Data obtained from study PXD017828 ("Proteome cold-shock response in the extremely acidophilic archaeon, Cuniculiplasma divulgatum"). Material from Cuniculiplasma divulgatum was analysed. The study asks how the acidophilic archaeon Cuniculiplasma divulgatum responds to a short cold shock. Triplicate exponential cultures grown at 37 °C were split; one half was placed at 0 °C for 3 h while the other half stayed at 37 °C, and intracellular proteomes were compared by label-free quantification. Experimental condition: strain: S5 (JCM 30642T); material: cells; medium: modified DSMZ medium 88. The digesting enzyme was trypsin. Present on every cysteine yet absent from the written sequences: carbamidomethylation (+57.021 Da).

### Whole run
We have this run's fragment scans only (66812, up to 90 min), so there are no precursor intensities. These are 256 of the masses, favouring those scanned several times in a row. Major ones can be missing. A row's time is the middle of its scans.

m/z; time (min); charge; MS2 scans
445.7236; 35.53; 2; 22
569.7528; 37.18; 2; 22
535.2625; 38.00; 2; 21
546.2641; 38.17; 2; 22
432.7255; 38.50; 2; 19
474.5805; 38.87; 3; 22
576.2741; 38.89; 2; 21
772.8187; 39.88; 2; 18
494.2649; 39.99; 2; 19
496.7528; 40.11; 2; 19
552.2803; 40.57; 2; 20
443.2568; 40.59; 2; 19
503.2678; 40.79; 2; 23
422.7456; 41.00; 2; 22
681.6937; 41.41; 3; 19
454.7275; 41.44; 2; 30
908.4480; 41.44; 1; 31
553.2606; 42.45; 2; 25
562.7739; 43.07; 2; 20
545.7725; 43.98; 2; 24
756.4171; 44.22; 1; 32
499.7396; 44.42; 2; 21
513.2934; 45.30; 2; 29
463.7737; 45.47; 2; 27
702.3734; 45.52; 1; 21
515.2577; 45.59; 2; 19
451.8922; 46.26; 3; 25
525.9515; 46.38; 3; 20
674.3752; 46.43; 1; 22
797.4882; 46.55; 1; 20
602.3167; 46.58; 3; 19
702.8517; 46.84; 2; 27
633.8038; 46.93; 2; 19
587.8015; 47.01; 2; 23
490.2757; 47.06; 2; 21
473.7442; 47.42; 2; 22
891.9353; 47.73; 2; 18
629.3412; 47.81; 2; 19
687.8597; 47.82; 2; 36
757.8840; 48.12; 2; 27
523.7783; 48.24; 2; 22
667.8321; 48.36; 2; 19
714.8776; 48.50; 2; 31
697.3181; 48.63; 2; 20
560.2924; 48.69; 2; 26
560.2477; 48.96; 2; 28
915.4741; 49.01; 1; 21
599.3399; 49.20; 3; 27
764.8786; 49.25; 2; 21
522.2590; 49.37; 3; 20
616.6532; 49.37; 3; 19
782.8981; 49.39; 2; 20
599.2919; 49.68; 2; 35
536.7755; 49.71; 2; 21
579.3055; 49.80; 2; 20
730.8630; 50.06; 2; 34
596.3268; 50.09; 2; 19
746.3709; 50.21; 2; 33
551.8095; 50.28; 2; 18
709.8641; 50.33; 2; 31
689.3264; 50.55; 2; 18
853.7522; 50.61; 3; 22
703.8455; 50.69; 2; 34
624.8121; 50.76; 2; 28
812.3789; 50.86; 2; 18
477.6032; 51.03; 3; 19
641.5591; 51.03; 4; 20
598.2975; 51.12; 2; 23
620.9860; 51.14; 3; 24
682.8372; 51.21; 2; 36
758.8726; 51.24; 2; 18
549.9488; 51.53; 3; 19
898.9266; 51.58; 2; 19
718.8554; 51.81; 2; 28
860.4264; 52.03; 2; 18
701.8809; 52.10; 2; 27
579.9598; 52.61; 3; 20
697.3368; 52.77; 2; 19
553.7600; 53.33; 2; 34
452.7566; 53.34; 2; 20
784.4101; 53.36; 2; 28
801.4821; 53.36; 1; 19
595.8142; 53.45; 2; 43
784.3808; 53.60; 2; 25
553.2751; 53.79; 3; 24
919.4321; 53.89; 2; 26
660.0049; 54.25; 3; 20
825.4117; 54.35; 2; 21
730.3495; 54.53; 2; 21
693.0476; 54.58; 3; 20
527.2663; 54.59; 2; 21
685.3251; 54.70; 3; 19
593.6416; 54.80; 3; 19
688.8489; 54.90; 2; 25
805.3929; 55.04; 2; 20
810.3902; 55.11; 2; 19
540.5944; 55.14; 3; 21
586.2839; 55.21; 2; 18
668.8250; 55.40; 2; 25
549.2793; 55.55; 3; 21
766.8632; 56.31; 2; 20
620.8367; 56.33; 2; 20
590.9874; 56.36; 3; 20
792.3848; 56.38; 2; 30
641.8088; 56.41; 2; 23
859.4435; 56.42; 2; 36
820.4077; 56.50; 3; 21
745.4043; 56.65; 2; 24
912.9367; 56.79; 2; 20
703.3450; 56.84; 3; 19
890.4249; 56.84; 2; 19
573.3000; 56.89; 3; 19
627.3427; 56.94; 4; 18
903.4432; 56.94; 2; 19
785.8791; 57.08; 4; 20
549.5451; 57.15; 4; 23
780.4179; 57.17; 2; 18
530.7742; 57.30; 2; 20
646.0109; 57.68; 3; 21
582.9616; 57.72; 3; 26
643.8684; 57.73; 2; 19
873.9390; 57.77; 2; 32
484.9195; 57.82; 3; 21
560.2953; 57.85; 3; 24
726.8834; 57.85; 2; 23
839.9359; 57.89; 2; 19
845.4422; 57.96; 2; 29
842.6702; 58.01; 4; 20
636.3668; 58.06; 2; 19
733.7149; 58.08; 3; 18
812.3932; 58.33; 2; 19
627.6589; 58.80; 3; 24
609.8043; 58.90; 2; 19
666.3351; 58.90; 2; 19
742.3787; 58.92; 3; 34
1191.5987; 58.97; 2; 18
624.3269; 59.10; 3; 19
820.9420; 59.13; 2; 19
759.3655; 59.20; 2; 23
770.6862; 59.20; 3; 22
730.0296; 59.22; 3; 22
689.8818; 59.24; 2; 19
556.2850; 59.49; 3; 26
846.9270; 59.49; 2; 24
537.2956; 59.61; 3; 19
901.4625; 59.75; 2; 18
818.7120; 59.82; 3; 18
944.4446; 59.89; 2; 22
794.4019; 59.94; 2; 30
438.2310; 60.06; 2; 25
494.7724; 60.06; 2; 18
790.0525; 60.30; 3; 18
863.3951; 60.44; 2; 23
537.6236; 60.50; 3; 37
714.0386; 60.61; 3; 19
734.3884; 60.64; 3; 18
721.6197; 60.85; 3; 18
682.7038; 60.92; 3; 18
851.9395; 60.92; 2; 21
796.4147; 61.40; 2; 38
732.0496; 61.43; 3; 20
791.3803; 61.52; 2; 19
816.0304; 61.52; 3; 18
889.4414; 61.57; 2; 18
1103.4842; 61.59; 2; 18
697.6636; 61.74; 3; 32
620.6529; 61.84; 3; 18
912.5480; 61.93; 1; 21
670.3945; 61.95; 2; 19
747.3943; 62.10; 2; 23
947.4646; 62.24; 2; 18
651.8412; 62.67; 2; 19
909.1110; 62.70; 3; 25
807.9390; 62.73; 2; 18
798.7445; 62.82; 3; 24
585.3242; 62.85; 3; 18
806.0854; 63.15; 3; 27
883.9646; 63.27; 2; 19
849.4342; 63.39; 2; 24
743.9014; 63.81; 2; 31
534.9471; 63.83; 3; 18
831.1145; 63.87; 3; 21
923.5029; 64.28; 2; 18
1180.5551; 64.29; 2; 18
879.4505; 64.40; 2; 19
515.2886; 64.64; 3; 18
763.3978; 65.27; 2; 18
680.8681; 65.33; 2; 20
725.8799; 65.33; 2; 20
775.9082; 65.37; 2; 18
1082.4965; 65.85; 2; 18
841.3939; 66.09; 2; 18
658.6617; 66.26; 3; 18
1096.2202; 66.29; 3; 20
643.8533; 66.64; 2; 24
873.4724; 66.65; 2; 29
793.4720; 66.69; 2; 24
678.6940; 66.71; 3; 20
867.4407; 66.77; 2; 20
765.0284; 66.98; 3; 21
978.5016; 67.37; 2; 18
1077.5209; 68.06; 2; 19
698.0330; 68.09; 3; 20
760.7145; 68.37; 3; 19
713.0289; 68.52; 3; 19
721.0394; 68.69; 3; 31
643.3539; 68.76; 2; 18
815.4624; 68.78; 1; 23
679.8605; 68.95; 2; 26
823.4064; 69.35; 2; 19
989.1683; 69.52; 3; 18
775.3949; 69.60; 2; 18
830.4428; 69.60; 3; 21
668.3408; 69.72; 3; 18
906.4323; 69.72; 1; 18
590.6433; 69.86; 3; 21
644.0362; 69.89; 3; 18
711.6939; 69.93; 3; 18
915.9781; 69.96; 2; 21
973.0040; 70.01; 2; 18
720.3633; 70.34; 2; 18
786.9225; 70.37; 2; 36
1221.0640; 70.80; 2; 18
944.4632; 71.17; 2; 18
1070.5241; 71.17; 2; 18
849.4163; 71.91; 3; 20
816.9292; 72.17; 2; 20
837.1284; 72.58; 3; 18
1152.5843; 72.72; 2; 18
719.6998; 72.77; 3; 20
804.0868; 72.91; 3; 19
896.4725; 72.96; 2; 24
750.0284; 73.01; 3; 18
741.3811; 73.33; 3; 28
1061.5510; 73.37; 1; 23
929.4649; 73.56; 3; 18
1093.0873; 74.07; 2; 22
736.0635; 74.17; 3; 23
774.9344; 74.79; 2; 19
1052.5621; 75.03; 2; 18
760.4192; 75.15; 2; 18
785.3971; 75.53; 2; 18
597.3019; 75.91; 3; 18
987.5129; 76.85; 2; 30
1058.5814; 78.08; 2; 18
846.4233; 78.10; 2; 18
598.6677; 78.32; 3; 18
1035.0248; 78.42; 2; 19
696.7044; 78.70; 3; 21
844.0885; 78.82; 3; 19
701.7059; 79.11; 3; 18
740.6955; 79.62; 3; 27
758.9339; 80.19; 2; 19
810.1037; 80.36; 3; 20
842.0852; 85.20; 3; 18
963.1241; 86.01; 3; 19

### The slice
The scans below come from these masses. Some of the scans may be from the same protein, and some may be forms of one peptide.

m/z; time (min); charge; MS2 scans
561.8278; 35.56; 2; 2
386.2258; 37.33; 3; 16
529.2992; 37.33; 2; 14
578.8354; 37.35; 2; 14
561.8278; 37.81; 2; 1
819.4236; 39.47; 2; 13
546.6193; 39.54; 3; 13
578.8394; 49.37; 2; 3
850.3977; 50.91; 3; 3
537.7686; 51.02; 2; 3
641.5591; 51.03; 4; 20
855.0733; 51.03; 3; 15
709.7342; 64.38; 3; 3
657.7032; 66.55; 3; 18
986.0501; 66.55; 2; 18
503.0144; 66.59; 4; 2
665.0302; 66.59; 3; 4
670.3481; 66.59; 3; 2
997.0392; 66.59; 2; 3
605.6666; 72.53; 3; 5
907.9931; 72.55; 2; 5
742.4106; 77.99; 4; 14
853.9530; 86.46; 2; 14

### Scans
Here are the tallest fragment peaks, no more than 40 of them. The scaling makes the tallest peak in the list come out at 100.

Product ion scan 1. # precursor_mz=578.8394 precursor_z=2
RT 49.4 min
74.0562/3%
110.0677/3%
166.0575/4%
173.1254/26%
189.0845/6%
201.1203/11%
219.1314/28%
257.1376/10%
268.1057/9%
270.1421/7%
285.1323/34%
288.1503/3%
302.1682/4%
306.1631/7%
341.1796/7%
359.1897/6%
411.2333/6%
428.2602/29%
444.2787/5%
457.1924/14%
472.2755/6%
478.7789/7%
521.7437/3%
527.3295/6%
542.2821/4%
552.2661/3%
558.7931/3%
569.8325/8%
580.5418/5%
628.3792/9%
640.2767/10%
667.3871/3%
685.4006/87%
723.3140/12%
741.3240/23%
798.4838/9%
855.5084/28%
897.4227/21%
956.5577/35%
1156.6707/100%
Fragment ions:
y4	428.2602
y5	527.3295
y6	628.3792
y7	685.4006
y8	798.4838
y9	855.5084
y10	956.5577
y10++	478.7789
b2	201.1203
b3	302.1682
b4	359.1897
b5	472.2755
y4-NH3	411.2333
y7-H2O	667.3871
b4-H2O	341.1796
a2	173.1254
a5	444.2787
precursor-H2O++	569.8325
precursor	1156.6707
Ranked matches:
1. SITGIGTVPVGR (confident)

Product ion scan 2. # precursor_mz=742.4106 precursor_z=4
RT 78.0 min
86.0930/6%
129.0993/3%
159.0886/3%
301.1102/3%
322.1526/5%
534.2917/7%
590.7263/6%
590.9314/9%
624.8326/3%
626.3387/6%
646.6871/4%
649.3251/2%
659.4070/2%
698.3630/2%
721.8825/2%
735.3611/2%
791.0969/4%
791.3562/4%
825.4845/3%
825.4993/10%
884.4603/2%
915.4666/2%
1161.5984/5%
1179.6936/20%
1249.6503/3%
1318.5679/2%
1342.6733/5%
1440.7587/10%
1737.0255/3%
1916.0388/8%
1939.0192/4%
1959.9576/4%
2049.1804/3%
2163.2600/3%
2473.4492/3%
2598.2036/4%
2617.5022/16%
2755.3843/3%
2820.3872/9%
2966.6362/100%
Fragment ions:
y7	825.4993
y10	1179.6936
y18	2049.1804
y22	2473.4492
y24	2617.5022
b12-H2O	1342.6733
a2	322.1526
precursor	2966.6362
Ranked matches:
1. WYSGPTLLEALESLKVPEKPTNKPLR (possible)

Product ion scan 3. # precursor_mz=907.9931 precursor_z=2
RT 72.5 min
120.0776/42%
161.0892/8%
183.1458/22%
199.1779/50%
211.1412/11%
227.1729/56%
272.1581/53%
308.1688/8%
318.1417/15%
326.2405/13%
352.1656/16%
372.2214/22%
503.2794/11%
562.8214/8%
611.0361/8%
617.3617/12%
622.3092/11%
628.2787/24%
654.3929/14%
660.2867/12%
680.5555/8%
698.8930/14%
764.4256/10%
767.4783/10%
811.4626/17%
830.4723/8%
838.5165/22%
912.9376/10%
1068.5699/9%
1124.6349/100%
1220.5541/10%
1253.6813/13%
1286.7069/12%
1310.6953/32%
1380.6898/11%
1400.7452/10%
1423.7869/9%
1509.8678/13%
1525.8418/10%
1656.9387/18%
Fragment ions:
y3	272.1581
b2	211.1412
b12	1286.7069
b15-H2O	1525.8418
a2	183.1458
Ranked matches:
1. LPVQDVYSITGIGTVPVG (possible)

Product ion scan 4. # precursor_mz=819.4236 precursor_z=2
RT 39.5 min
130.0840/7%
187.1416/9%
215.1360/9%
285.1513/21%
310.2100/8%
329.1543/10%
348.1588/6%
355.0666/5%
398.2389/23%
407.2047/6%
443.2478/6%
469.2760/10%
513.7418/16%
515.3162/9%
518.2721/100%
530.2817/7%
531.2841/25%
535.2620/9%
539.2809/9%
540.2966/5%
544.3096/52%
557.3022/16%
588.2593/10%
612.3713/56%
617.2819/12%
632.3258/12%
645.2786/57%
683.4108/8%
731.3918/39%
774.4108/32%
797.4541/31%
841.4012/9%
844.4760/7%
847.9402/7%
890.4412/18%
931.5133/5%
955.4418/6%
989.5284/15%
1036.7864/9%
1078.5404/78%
Fragment ions:
y5	515.3162
y6	612.3713
y7	683.4108
y8	797.4541
b3	329.1543
b5	588.2593
b6	645.2786
b8	841.4012
b9	955.4418
b10++	513.7418
y1-NH3	130.0840
a6	617.2819
Ranked matches:
1. RGDVCGPVNAPPTVAK (probable)

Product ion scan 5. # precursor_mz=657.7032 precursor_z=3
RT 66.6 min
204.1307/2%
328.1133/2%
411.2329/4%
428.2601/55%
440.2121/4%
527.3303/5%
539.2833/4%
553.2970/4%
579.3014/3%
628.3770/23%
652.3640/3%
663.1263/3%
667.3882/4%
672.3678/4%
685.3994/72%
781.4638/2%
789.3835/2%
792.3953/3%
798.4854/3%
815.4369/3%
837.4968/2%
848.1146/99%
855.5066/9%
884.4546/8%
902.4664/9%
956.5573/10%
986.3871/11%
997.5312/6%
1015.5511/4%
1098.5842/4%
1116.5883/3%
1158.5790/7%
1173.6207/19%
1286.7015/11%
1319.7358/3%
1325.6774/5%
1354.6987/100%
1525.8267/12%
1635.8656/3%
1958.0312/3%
Relative to scan 1, this peptide measures about 814.42 Da heavier. Shared peaks include scan 1's y4, y5, y6, y7, y8, y9 and y10. Shifted by that mass: scan 1's b2 to 1015.5511 (b9 here), b3 to 1116.5883 (b10 here), b4 to 1173.6207 (b11 here), b5 to 1286.7015 (b12 here).
Fragment ions:
y4	428.2601
y5	527.3303
y6	628.3770
y7	685.3994
y8	798.4854
y9	855.5066
y10	956.5573
y13	1319.7358
b5	553.2970
b6	652.3640
b7	815.4369
b8	902.4664
b9	1015.5511
b10	1116.5883
b11	1173.6207
b12	1286.7015
y4-NH3	411.2329
y7-H2O	667.3882
y8-NH3	781.4638
y9-H2O	837.4968
b8-H2O	884.4546
b9-H2O	997.5312
b10-H2O	1098.5842
b15-H2O	1525.8267
internal-PVQD	440.2121
internal-PVQDV	539.2833
Ranked matches:
1. LPVQDVYSITGIGTVPVGR (confident)

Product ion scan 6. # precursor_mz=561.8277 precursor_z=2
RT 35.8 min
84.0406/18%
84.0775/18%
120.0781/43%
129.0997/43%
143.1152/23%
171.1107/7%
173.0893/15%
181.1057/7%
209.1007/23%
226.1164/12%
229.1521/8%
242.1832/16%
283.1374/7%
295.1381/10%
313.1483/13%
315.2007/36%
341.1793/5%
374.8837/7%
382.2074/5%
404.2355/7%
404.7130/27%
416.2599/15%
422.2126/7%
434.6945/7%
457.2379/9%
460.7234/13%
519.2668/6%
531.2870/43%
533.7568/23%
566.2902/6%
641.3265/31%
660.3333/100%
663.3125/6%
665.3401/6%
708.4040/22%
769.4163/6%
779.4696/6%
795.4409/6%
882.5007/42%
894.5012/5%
Fragment ions: -
Ranked matches: none found

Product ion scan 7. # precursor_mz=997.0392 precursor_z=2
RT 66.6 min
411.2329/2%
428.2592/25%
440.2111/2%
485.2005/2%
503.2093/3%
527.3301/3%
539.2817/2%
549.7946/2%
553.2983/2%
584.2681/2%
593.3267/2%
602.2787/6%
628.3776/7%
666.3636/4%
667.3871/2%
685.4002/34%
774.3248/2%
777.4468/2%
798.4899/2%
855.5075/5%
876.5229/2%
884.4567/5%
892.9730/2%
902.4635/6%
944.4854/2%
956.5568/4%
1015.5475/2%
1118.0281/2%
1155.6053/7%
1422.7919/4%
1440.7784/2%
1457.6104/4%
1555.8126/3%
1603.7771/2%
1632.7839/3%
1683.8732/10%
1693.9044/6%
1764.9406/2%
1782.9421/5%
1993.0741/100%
Fragment ions: -
Ranked matches: unidentified

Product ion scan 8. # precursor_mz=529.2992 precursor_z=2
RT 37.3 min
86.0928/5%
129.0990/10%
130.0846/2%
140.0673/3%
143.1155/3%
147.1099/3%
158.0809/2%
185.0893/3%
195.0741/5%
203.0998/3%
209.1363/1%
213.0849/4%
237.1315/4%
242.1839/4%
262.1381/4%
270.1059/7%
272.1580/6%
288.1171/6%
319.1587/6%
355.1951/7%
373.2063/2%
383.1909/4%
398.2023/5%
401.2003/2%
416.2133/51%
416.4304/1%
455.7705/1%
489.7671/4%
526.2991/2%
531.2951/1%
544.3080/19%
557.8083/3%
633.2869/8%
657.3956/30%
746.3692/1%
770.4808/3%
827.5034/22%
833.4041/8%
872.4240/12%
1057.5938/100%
Fragment ions:
y1	147.1099
y2	262.1381
y3	319.1587
y4	416.2133
y5	544.3080
y6	657.3956
y7	770.4808
y8	827.5034
b3	288.1171
b4	401.2003
y1-NH3	130.0846
y4-H2O	398.2023
y5-H2O	526.2991
y9-H2O++	455.7705
b2-H2O	213.0849
b3-H2O	270.1059
b4-H2O	383.1909
a2	203.0998
a4	373.2063
internal-IK	242.1839
internal-TGI	272.1580
Ranked matches:
1. ETGIIKPGDK (confident)

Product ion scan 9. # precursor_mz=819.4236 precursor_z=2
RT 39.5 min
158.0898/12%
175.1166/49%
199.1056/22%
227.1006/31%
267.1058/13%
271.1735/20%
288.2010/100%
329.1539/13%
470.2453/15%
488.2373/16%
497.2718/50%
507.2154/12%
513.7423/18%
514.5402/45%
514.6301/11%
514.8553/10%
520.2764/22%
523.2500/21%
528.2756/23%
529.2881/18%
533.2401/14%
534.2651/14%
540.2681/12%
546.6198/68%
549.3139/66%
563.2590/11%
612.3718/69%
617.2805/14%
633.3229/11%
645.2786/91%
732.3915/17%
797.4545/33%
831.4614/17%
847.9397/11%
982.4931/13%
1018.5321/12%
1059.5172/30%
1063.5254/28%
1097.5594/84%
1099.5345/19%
The same precursor as scan 4 and at about the same time. The peaks in common include scan 4's b3, b6, b10++, y6 and y8.
Fragment ions:
y6	612.3718
y8	797.4545
b3	329.1539
b6	645.2786
b10++	513.7423
a6	617.2805
Ranked matches:
1. RGDVCGPVNAPPTVAK (probable)

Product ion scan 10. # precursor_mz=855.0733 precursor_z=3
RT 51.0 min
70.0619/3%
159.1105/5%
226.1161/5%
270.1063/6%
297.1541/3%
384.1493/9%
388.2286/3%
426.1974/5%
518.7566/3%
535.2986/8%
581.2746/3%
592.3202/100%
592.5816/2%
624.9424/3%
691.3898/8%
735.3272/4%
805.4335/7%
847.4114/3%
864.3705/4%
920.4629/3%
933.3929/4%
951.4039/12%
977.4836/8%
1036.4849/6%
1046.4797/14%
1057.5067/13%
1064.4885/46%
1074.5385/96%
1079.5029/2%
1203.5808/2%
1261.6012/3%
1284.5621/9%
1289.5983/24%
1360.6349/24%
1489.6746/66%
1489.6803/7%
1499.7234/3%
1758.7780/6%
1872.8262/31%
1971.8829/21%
Fragment ions:
y3	388.2286
y4	535.2986
y5	592.3202
y6	691.3898
y7	805.4335
y8	920.4629
y9	977.4836
y10	1074.5385
y11	1203.5808
y14	1499.7234
b6	735.3272
b7	864.3705
b8	951.4039
b9	1064.4885
b10++	581.2746
b11	1289.5983
b12	1360.6349
b13	1489.6746
b16	1758.7780
b17	1872.8262
b18	1971.8829
y10-NH3	1057.5067
b8-H2O	933.3929
b9-H2O	1046.4797
a2	159.1105
a9	1036.4849
a11	1261.6012
internal-PQA	297.1541
internal-PGDN	384.1493
internal-PQAE	426.1974
Ranked matches:
1. SVE[+14.0157]MHHESLPQAEPGDNVGFNVR (likely)

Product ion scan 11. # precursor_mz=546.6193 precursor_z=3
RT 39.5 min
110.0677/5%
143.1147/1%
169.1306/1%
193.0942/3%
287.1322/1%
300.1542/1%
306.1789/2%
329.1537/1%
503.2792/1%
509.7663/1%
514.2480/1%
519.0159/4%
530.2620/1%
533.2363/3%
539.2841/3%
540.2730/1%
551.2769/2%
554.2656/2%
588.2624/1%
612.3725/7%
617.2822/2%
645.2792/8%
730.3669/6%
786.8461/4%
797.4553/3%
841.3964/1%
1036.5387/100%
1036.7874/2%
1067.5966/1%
The same neutral mass as scan 4, at another charge and at about the same time. The peaks in common include that scan's b3, b5, b6, b8, y6 and y8.
Fragment ions:
y6	612.3725
y8	797.4553
b3	329.1537
b5	588.2624
b6	645.2792
b8	841.3964
a6	617.2822
Ranked matches:
1. RGDVCGPVNAPPTVAK (probable)

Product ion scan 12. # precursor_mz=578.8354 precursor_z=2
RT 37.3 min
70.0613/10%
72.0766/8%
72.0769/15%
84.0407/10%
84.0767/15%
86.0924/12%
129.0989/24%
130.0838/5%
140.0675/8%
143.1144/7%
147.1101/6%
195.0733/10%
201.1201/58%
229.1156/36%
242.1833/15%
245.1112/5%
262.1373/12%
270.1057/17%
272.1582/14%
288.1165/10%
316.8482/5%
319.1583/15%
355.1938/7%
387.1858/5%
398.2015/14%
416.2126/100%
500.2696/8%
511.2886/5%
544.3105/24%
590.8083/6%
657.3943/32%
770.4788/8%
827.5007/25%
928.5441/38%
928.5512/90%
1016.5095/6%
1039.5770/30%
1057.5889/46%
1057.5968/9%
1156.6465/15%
Relative to scan 8, this peptide measures about 99.07 Da heavier. The peaks in common include that scan's y1, y2, y3, y4, y5, y6, y7 and y8. Moved by the same mass: scan 8's b3 to 387.1858 (b4 here), b4 to 500.2696 (b5 here).
Fragment ions:
y1	147.1101
y2	262.1373
y3	319.1583
y4	416.2126
y5	544.3105
y6	657.3943
y7	770.4788
y8	827.5007
y9	928.5441
y10	1057.5889
b2	229.1156
b4	387.1858
b5	500.2696
y1-NH3	130.0838
y2-NH3	245.1112
y4-H2O	398.2015
y10-H2O	1039.5770
a2	201.1201
precursor	1156.6465
internal-IK	242.1833
internal-PGD	270.1057
internal-TGI	272.1582
internal-ETG	288.1165
Ranked matches:
1. VETGIIKPGDK (confident)

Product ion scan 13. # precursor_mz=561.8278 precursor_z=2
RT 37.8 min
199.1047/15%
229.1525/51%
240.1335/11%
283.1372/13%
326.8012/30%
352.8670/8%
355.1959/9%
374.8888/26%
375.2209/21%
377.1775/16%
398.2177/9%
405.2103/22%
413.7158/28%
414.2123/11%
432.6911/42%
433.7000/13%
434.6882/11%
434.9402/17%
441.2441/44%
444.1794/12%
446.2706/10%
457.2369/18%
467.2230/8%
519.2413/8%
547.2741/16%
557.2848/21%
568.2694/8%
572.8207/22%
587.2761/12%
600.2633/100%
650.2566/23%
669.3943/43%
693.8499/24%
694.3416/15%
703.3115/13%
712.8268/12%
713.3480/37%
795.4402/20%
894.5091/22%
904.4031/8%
Fragment ions: -
Ranked matches: unassigned

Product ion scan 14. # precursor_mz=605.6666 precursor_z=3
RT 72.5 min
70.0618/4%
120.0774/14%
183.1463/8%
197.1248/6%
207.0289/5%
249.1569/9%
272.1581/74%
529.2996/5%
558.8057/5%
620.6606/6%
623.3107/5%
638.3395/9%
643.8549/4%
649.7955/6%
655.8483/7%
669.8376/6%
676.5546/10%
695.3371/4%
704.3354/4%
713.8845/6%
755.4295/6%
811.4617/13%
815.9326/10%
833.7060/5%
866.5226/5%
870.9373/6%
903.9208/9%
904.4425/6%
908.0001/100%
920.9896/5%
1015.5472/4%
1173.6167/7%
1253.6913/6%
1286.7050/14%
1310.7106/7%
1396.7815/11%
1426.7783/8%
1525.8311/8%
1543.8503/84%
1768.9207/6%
Relative to scan 5, this peptide measures about 156.11 Da lighter. The peaks in common include that scan's b9, b11 and b12. Moved by the same mass: scan 5's y4 to 272.1581 (y3 here), y7 to 529.2996 (y6 here).
Fragment ions:
y3	272.1581
y6	529.2996
b9	1015.5472
b11	1173.6167
b12	1286.7050
b15	1543.8503
b15-H2O	1525.8311
a2	183.1463
precursor++	908.0001
Ranked matches:
1. LPVQDVYSITGIGTVPVG (possible)

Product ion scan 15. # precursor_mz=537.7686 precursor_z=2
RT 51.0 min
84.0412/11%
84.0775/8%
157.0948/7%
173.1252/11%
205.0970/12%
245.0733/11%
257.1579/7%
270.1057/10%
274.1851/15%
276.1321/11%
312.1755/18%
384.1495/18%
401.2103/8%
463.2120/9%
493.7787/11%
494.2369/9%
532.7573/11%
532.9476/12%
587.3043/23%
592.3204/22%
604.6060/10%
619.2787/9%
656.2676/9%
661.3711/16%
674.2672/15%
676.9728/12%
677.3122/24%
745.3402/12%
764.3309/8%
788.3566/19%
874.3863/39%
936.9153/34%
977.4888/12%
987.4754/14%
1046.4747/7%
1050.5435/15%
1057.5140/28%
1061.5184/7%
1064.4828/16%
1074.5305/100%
Fragment ions:
y2	274.1851
y5	592.3204
y9	977.4888
b3	270.1057
b4	384.1495
y2-NH3	257.1579
precursor	1074.5305
Ranked matches:
1. PGDNVGFNVR (likely)

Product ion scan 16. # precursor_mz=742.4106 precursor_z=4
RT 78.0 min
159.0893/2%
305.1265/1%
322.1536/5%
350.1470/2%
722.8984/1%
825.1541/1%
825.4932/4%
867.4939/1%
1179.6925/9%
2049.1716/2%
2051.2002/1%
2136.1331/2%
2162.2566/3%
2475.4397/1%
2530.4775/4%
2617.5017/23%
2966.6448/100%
Fragment ions:
y7	825.4932
y10	1179.6925
y18	2049.1716
y19	2162.2566
y22+++	825.1541
y23	2530.4775
y24	2617.5017
b2	350.1470
a2	322.1536
precursor	2966.6448
imm. W	159.0893
Ranked matches:
1. WYSGPTLLEALESLKVPEKPTNKPLR (probable)

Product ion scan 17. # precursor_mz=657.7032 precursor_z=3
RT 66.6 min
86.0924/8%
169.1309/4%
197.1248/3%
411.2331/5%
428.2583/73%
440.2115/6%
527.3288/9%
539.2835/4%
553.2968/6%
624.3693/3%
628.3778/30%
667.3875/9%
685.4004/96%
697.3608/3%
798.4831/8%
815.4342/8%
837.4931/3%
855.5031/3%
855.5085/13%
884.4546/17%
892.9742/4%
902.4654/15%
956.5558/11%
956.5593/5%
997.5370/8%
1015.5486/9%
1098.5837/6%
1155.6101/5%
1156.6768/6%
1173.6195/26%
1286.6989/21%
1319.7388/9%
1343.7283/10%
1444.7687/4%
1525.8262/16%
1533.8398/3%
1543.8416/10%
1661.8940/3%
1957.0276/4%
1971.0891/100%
Same precursor as scan 5 and at about the same time. Recurring here: that scan's y4, y5, y6, y7, y8, y9, y10 and y13.
Fragment ions:
y4	428.2583
y5	527.3288
y6	628.3778
y7	685.4004
y8	798.4831
y9	855.5031
y10	956.5558
y12	1156.6768
y13	1319.7388
y15	1533.8398
y16	1661.8940
b5	553.2968
b7	815.4342
b8	902.4654
b9	1015.5486
b11	1173.6195
b12	1286.6989
b13	1343.7283
b14	1444.7687
b15	1543.8416
y4-NH3	411.2331
y7-H2O	667.3875
y9-H2O	837.4931
b8-H2O	884.4546
b9-H2O	997.5370
b10-H2O	1098.5837
b11-H2O	1155.6101
b15-H2O	1525.8262
precursor	1971.0891
internal-PVQDV	539.2835
Ranked matches:
1. LPVQDVYSITGIGTVPVGR (confident)

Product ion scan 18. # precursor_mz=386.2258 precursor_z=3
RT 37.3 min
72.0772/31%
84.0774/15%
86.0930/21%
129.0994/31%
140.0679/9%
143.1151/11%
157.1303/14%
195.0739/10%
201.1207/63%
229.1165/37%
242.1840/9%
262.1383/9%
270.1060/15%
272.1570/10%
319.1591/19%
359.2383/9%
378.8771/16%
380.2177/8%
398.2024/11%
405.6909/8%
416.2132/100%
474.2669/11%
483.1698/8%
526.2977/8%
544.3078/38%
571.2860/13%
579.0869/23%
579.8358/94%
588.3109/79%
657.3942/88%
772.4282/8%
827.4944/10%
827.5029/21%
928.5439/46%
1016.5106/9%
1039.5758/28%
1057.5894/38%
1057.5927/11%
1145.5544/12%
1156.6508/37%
Same neutral mass as scan 12, at another charge and at about the same time. The peaks in common include that scan's y2, y3, y4, y5, y6, y8, y9 and y10.
Fragment ions:
y2	262.1383
y3	319.1591
y4	416.2132
y5	544.3078
y6	657.3942
y8	827.4944
y9	928.5439
y10	1057.5894
b2	229.1165
y4-H2O	398.2024
y5-H2O	526.2977
y10-H2O	1039.5758
a2	201.1207
precursor-H2O+++	380.2177
precursor	1156.6508
internal-IK	242.1840
internal-PGD	270.1060
Ranked matches:
1. VETGIIKPGDK (confident)

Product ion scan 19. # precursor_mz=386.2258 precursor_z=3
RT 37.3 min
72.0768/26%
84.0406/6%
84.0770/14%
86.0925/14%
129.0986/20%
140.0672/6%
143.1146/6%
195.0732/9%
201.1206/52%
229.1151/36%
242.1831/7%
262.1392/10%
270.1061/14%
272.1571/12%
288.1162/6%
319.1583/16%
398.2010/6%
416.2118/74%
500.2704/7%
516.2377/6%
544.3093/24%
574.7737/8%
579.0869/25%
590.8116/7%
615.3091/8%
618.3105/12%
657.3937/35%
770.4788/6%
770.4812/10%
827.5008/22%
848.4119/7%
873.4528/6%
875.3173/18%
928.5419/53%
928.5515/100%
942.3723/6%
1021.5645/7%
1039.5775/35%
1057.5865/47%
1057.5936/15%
The same precursor as scan 18 and at about the same time. Shared peaks include scan 18's y2, y3, y4, y5, y6, y8, y9 and y10.
Fragment ions:
y2	262.1392
y3	319.1583
y4	416.2118
y5	544.3093
y6	657.3937
y7	770.4788
y8	827.5008
y9	928.5419
y10	1057.5865
b2	229.1151
b5	500.2704
y4-H2O	398.2010
y10-H2O	1039.5775
a2	201.1206
internal-PGD	270.1061
internal-ETG	288.1162
Ranked matches:
1. VETGIIKPGDK (confident)

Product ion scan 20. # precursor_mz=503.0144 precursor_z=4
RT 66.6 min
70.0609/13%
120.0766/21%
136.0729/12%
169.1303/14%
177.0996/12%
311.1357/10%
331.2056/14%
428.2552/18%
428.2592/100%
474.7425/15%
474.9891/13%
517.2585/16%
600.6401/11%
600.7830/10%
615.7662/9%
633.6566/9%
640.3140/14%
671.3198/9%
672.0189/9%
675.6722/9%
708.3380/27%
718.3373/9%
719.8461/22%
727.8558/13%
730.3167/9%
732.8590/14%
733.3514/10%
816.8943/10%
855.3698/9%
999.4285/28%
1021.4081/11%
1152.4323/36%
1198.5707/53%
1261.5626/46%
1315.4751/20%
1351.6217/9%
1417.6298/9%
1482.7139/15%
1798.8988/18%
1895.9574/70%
Fragment ions:
y3	331.2056
y4	428.2592
y9++	428.2552
y17	1798.8988
y18	1895.9574
y18++++	474.7425
b14	1482.7139
imm. Y	136.0729
y18++++ isotope	474.9891
Ranked matches:
1. LPVQDVYSITGIGTVPVGR with a calcium ion in place of two protons (+37.947 Da); the site is not settled (possible)

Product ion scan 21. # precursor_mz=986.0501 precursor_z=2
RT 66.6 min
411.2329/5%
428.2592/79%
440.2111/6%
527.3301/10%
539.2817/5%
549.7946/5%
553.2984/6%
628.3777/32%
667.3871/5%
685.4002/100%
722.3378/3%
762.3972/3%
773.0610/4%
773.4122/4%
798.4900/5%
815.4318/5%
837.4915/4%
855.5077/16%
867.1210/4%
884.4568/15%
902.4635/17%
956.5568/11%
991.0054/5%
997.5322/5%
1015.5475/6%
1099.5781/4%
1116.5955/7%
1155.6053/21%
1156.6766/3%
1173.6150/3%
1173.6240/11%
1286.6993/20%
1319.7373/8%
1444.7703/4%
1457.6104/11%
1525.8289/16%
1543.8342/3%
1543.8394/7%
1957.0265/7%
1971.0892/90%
Same neutral mass as scan 5, at another charge and at about the same time. The peaks in common include scan 5's y4, y5, y6, y7, y8, y9, y10 and y13.
Fragment ions:
y4	428.2592
y5	527.3301
y6	628.3777
y7	685.4002
y8	798.4900
y9	855.5077
y10	956.5568
y12	1156.6766
y13	1319.7373
b5	553.2984
b7	815.4318
b8	902.4635
b9	1015.5475
b10	1116.5955
b11	1173.6150
b12	1286.6993
b14	1444.7703
b15	1543.8342
y4-NH3	411.2329
y7-H2O	667.3871
y9-H2O	837.4915
b8-H2O	884.4568
b9-H2O	997.5322
b10-NH3	1099.5781
b11-H2O	1155.6053
b15-H2O	1525.8289
precursor	1971.0892
internal-PVQD	440.2111
internal-PVQDV	539.2817
Ranked matches:
1. LPVQDVYSITGIGTVPVGR (confident)

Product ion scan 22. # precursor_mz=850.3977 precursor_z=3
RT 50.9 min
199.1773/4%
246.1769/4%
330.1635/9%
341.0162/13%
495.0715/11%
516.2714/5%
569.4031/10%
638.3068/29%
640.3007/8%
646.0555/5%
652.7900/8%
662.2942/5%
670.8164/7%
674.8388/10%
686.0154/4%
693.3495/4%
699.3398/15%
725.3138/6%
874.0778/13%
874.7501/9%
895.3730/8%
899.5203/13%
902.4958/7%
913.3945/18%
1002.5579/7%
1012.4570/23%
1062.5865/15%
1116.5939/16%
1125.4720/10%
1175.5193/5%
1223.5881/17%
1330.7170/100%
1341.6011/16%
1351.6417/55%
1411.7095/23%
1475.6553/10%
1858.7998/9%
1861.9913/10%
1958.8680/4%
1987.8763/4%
Fragment ions:
b13	1475.6553
b17	1858.7998
Ranked matches:
1. SVEMHHESLPQAEPGDNVGFNVR (possible)

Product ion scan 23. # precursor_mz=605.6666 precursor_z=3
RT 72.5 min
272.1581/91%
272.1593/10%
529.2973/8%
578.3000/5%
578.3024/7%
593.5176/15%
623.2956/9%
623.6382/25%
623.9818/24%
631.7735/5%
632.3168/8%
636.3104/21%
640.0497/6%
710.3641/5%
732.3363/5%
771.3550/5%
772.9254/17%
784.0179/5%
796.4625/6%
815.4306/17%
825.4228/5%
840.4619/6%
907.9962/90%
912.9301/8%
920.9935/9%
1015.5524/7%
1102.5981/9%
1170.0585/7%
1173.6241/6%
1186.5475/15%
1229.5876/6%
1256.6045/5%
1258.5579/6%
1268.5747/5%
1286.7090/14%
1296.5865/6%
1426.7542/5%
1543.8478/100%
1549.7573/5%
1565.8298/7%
Relative to scan 21, the neutral mass is about 156.11 Da lighter. Shared peaks include that scan's b7, b9, b11, b12 and b15. Shifted by that mass: scan 21's y4 to 272.1593 (y3 here), y7 to 529.2973 (y6 here).
Fragment ions:
y3	272.1593
y6	529.2973
b7	815.4306
b9	1015.5524
b11	1173.6241
b12	1286.7090
b15	1543.8478
b14-H2O	1426.7542
Ranked matches:
1. LPVQDVYSITGIGTVPVG (likely)

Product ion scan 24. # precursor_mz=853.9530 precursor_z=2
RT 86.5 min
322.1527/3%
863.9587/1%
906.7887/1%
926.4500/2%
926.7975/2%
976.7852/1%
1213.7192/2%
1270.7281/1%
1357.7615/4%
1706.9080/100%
Fragment ions:
y11	1213.7192
y12	1270.7281
y13	1357.7615
a2	322.1527
precursor	1706.9080
Ranked matches:
1. WYSGPTLLEALESLK (possible)

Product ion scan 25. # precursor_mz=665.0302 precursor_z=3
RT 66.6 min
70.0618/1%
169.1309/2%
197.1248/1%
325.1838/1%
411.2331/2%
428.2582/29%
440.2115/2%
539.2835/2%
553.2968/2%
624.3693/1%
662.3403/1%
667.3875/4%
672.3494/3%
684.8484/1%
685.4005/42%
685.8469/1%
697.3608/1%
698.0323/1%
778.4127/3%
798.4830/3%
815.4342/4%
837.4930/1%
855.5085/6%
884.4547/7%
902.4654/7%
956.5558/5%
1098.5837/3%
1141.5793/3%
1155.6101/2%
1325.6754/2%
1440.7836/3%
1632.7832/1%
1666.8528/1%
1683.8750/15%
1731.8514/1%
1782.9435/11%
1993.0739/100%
Fragment ions: -
Ranked matches: no peptide assigned

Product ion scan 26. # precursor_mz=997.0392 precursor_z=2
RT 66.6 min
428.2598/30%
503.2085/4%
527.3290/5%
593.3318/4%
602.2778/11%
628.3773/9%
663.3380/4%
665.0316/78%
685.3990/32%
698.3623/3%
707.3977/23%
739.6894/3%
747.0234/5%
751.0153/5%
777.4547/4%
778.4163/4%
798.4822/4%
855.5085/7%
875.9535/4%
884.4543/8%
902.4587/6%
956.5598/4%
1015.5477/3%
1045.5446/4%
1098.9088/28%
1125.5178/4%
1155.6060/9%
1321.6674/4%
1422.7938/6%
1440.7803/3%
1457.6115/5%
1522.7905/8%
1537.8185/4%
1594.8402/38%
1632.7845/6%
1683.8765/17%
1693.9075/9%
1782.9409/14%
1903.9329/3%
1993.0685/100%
Fragment ions: -
Ranked matches: no peptide assigned

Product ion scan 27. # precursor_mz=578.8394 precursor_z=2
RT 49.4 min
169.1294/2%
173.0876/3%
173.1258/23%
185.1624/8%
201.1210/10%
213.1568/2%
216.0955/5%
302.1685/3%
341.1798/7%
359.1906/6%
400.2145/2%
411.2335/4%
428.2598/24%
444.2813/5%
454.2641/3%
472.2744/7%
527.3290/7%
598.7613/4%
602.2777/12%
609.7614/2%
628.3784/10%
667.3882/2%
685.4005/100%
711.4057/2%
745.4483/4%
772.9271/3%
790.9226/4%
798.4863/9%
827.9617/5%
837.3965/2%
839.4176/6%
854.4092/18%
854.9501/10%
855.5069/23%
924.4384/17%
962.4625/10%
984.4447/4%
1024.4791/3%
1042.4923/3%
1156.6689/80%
Same precursor as scan 1 and at about the same time. Shared peaks include scan 1's b4, b5, y4, y5, y6, y7, y8 and y9.
Fragment ions:
y4	428.2598
y5	527.3290
y6	628.3784
y7	685.4005
y8	798.4863
y9	855.5069
b2	201.1210
b3	302.1685
b4	359.1906
b5	472.2744
y4-NH3	411.2335
y7-H2O	667.3882
b4-H2O	341.1798
b5-H2O	454.2641
b8-H2O	711.4057
a2	173.1258
a5	444.2813
precursor	1156.6689
Ranked matches:
1. SITGIGTVPVGR (confident)

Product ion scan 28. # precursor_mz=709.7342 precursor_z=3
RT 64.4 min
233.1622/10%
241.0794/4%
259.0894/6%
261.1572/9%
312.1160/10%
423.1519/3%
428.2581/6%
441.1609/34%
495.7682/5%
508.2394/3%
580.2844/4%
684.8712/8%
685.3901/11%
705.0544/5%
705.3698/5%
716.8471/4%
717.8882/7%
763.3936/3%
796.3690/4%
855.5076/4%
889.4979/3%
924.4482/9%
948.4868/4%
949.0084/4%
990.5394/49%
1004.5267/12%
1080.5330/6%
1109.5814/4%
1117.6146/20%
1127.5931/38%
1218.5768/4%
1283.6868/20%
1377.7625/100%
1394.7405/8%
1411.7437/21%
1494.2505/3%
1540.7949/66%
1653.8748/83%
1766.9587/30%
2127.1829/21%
Fragment ions:
y4	428.2581
y7	685.3901
y9	855.5076
precursor	2127.1829
Ranked matches:
1. RLPVQDVYSITGIGTVPVGR (unlikely)

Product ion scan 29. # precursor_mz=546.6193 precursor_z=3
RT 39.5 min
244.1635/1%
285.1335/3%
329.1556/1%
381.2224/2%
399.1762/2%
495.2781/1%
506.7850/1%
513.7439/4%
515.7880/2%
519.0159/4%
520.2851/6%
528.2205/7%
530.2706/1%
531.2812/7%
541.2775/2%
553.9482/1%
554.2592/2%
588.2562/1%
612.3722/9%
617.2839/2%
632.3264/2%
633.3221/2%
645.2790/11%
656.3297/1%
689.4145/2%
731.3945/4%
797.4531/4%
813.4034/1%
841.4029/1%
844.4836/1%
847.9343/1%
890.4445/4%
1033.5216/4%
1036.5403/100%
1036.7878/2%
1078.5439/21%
Same precursor as scan 11 and at about the same time. The peaks in common include that scan's b3, b5, b6, b8, y6 and y8.
Fragment ions:
y6	612.3722
y8	797.4531
b3	329.1556
b5	588.2562
b6	645.2790
b8	841.4029
b10++	513.7439
a6	617.2839
a8	813.4034
Ranked matches:
1. RGDVCGPVNAPPTVAK (probable)

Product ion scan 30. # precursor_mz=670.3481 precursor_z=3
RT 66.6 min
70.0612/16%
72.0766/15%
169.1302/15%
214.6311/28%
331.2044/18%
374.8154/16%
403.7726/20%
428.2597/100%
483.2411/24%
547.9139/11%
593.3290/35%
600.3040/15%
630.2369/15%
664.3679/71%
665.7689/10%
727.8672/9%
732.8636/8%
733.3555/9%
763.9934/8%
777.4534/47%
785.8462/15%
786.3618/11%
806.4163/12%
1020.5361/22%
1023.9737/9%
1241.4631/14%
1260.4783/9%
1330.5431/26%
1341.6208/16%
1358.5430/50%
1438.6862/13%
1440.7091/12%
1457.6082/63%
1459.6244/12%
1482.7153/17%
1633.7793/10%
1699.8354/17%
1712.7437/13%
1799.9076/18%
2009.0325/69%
Fragment ions: -
Ranked matches: unknown

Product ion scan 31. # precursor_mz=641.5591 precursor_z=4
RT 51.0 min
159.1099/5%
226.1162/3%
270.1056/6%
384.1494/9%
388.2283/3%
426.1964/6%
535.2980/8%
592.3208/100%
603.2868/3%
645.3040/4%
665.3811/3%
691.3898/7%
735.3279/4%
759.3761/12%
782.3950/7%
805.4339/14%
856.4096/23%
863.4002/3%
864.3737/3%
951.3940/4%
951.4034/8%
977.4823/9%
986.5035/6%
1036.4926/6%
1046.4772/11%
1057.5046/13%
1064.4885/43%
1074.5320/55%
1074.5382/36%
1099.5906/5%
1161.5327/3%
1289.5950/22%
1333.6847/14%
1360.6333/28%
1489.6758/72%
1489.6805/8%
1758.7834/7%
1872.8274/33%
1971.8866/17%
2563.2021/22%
Fragment ions:
y3	388.2283
y4	535.2980
y5	592.3208
y6	691.3898
y7	805.4339
y9	977.4823
y10	1074.5320
b6	735.3279
b7	864.3737
b8	951.4034
b9	1064.4885
b10	1161.5327
b11	1289.5950
b11++	645.3040
b12	1360.6333
b13	1489.6758
b16	1758.7834
b17	1872.8274
b18	1971.8866
y10-NH3	1057.5046
b9-H2O	1046.4772
a2	159.1099
a9	1036.4926
precursor	2563.2021
internal-PGDN	384.1494
internal-PQAE	426.1964
Ranked matches:
1. SVE[+14.0157]MHHESLPQAEPGDNVGFNVR (likely)
2. SVEMHHE[+14.0157]SLPQAEPGDNVGFNVR (unlikely)

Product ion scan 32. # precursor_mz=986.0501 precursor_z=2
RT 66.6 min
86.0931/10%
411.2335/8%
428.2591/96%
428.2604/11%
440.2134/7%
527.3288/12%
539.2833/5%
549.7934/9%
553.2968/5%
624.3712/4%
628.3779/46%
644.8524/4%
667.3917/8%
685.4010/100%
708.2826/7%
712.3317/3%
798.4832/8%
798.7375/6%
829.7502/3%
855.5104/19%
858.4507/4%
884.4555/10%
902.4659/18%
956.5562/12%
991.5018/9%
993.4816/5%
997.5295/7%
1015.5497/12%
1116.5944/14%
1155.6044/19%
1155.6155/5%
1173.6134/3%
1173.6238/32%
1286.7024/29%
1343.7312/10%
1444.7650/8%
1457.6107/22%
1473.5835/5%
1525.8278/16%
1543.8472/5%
Same precursor as scan 21 and at about the same time. Shared peaks include that scan's b15, y4, y5, y6, y7, y8, y9 and y10.
Fragment ions:
y4	428.2604
y5	527.3288
y6	628.3779
y7	685.4010
y8	798.4832
y9	855.5104
y9++	428.2591
y10	956.5562
b5	553.2968
b8	902.4659
b9	1015.5497
b10	1116.5944
b11	1173.6134
b12	1286.7024
b13	1343.7312
b14	1444.7650
b15	1543.8472
y4-NH3	411.2335
y7-H2O	667.3917
b8-H2O	884.4555
b9-H2O	997.5295
b11-H2O	1155.6044
b15-H2O	1525.8278
internal-PVQD	440.2134
internal-PVQDV	539.2833
Ranked matches:
1. LPVQDVYSITGIGTVPVGR (probable)
2. PLVQDVYSITGIGTVPVGR (unlikely)

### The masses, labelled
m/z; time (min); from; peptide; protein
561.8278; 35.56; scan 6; unlabelled; -
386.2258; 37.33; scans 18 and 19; VETGIIKPGDK; tuf
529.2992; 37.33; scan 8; ETGIIKPGDK; tuf
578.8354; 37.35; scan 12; VETGIIKPGDK; tuf
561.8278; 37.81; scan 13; unlabelled; -
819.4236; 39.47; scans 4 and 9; RGDVCGPVNAPPTVAK; tuf
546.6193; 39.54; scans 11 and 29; RGDVCGPVNAPPTVAK; tuf
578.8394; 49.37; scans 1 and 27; SITGIGTVPVGR; tuf
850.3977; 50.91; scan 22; SVEMHHESLPQAEPGDNVGFNVR (uncertain); tuf, if the peptide is right
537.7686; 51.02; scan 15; PGDNVGFNVR (uncertain); tuf, if the peptide is right
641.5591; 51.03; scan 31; SVE[+14.0157]MHHESLPQAEPGDNVGFNVR (uncertain); tuf, if the peptide is right
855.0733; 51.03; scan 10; SVE[+14.0157]MHHESLPQAEPGDNVGFNVR (uncertain); tuf, if the peptide is right
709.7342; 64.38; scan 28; RLPVQDVYSITGIGTVPVGR (only a guess); tuf, if the peptide is right
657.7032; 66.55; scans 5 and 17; LPVQDVYSITGIGTVPVGR; tuf
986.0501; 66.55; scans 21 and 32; LPVQDVYSITGIGTVPVGR; tuf
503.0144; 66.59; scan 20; LPVQDVYSITGIGTVPVGR with a calcium ion in place of two protons (+37.947 Da); the site is not settled (only a guess); tuf, if the peptide is right
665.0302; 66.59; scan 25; unlabelled; -
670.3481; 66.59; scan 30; unlabelled; -
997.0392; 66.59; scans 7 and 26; unlabelled; -
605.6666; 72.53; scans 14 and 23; LPVQDVYSITGIGTVPVG (uncertain); tuf, if the peptide is right
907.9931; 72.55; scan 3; LPVQDVYSITGIGTVPVG (uncertain); tuf, if the peptide is right
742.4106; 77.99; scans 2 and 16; WYSGPTLLEALESLKVPEKPTNKPLR; tuf
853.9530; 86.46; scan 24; WYSGPTLLEALESLK (uncertain); tuf, if the peptide is right

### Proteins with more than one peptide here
- Scans 1, 4, 5, 8, 9, 11, 12, 16, 17, 18, 19, 21, 27, 29 and 32: 6 peptides of Elongation factor 1-alpha (tuf, A0A1N5VKZ6). These scans cover residues 203-258 and 303-318 of its 424 residues. Scans 2, 3, 10, 14, 15, 20, 22, 23, 24, 28 and 31 may belong here too.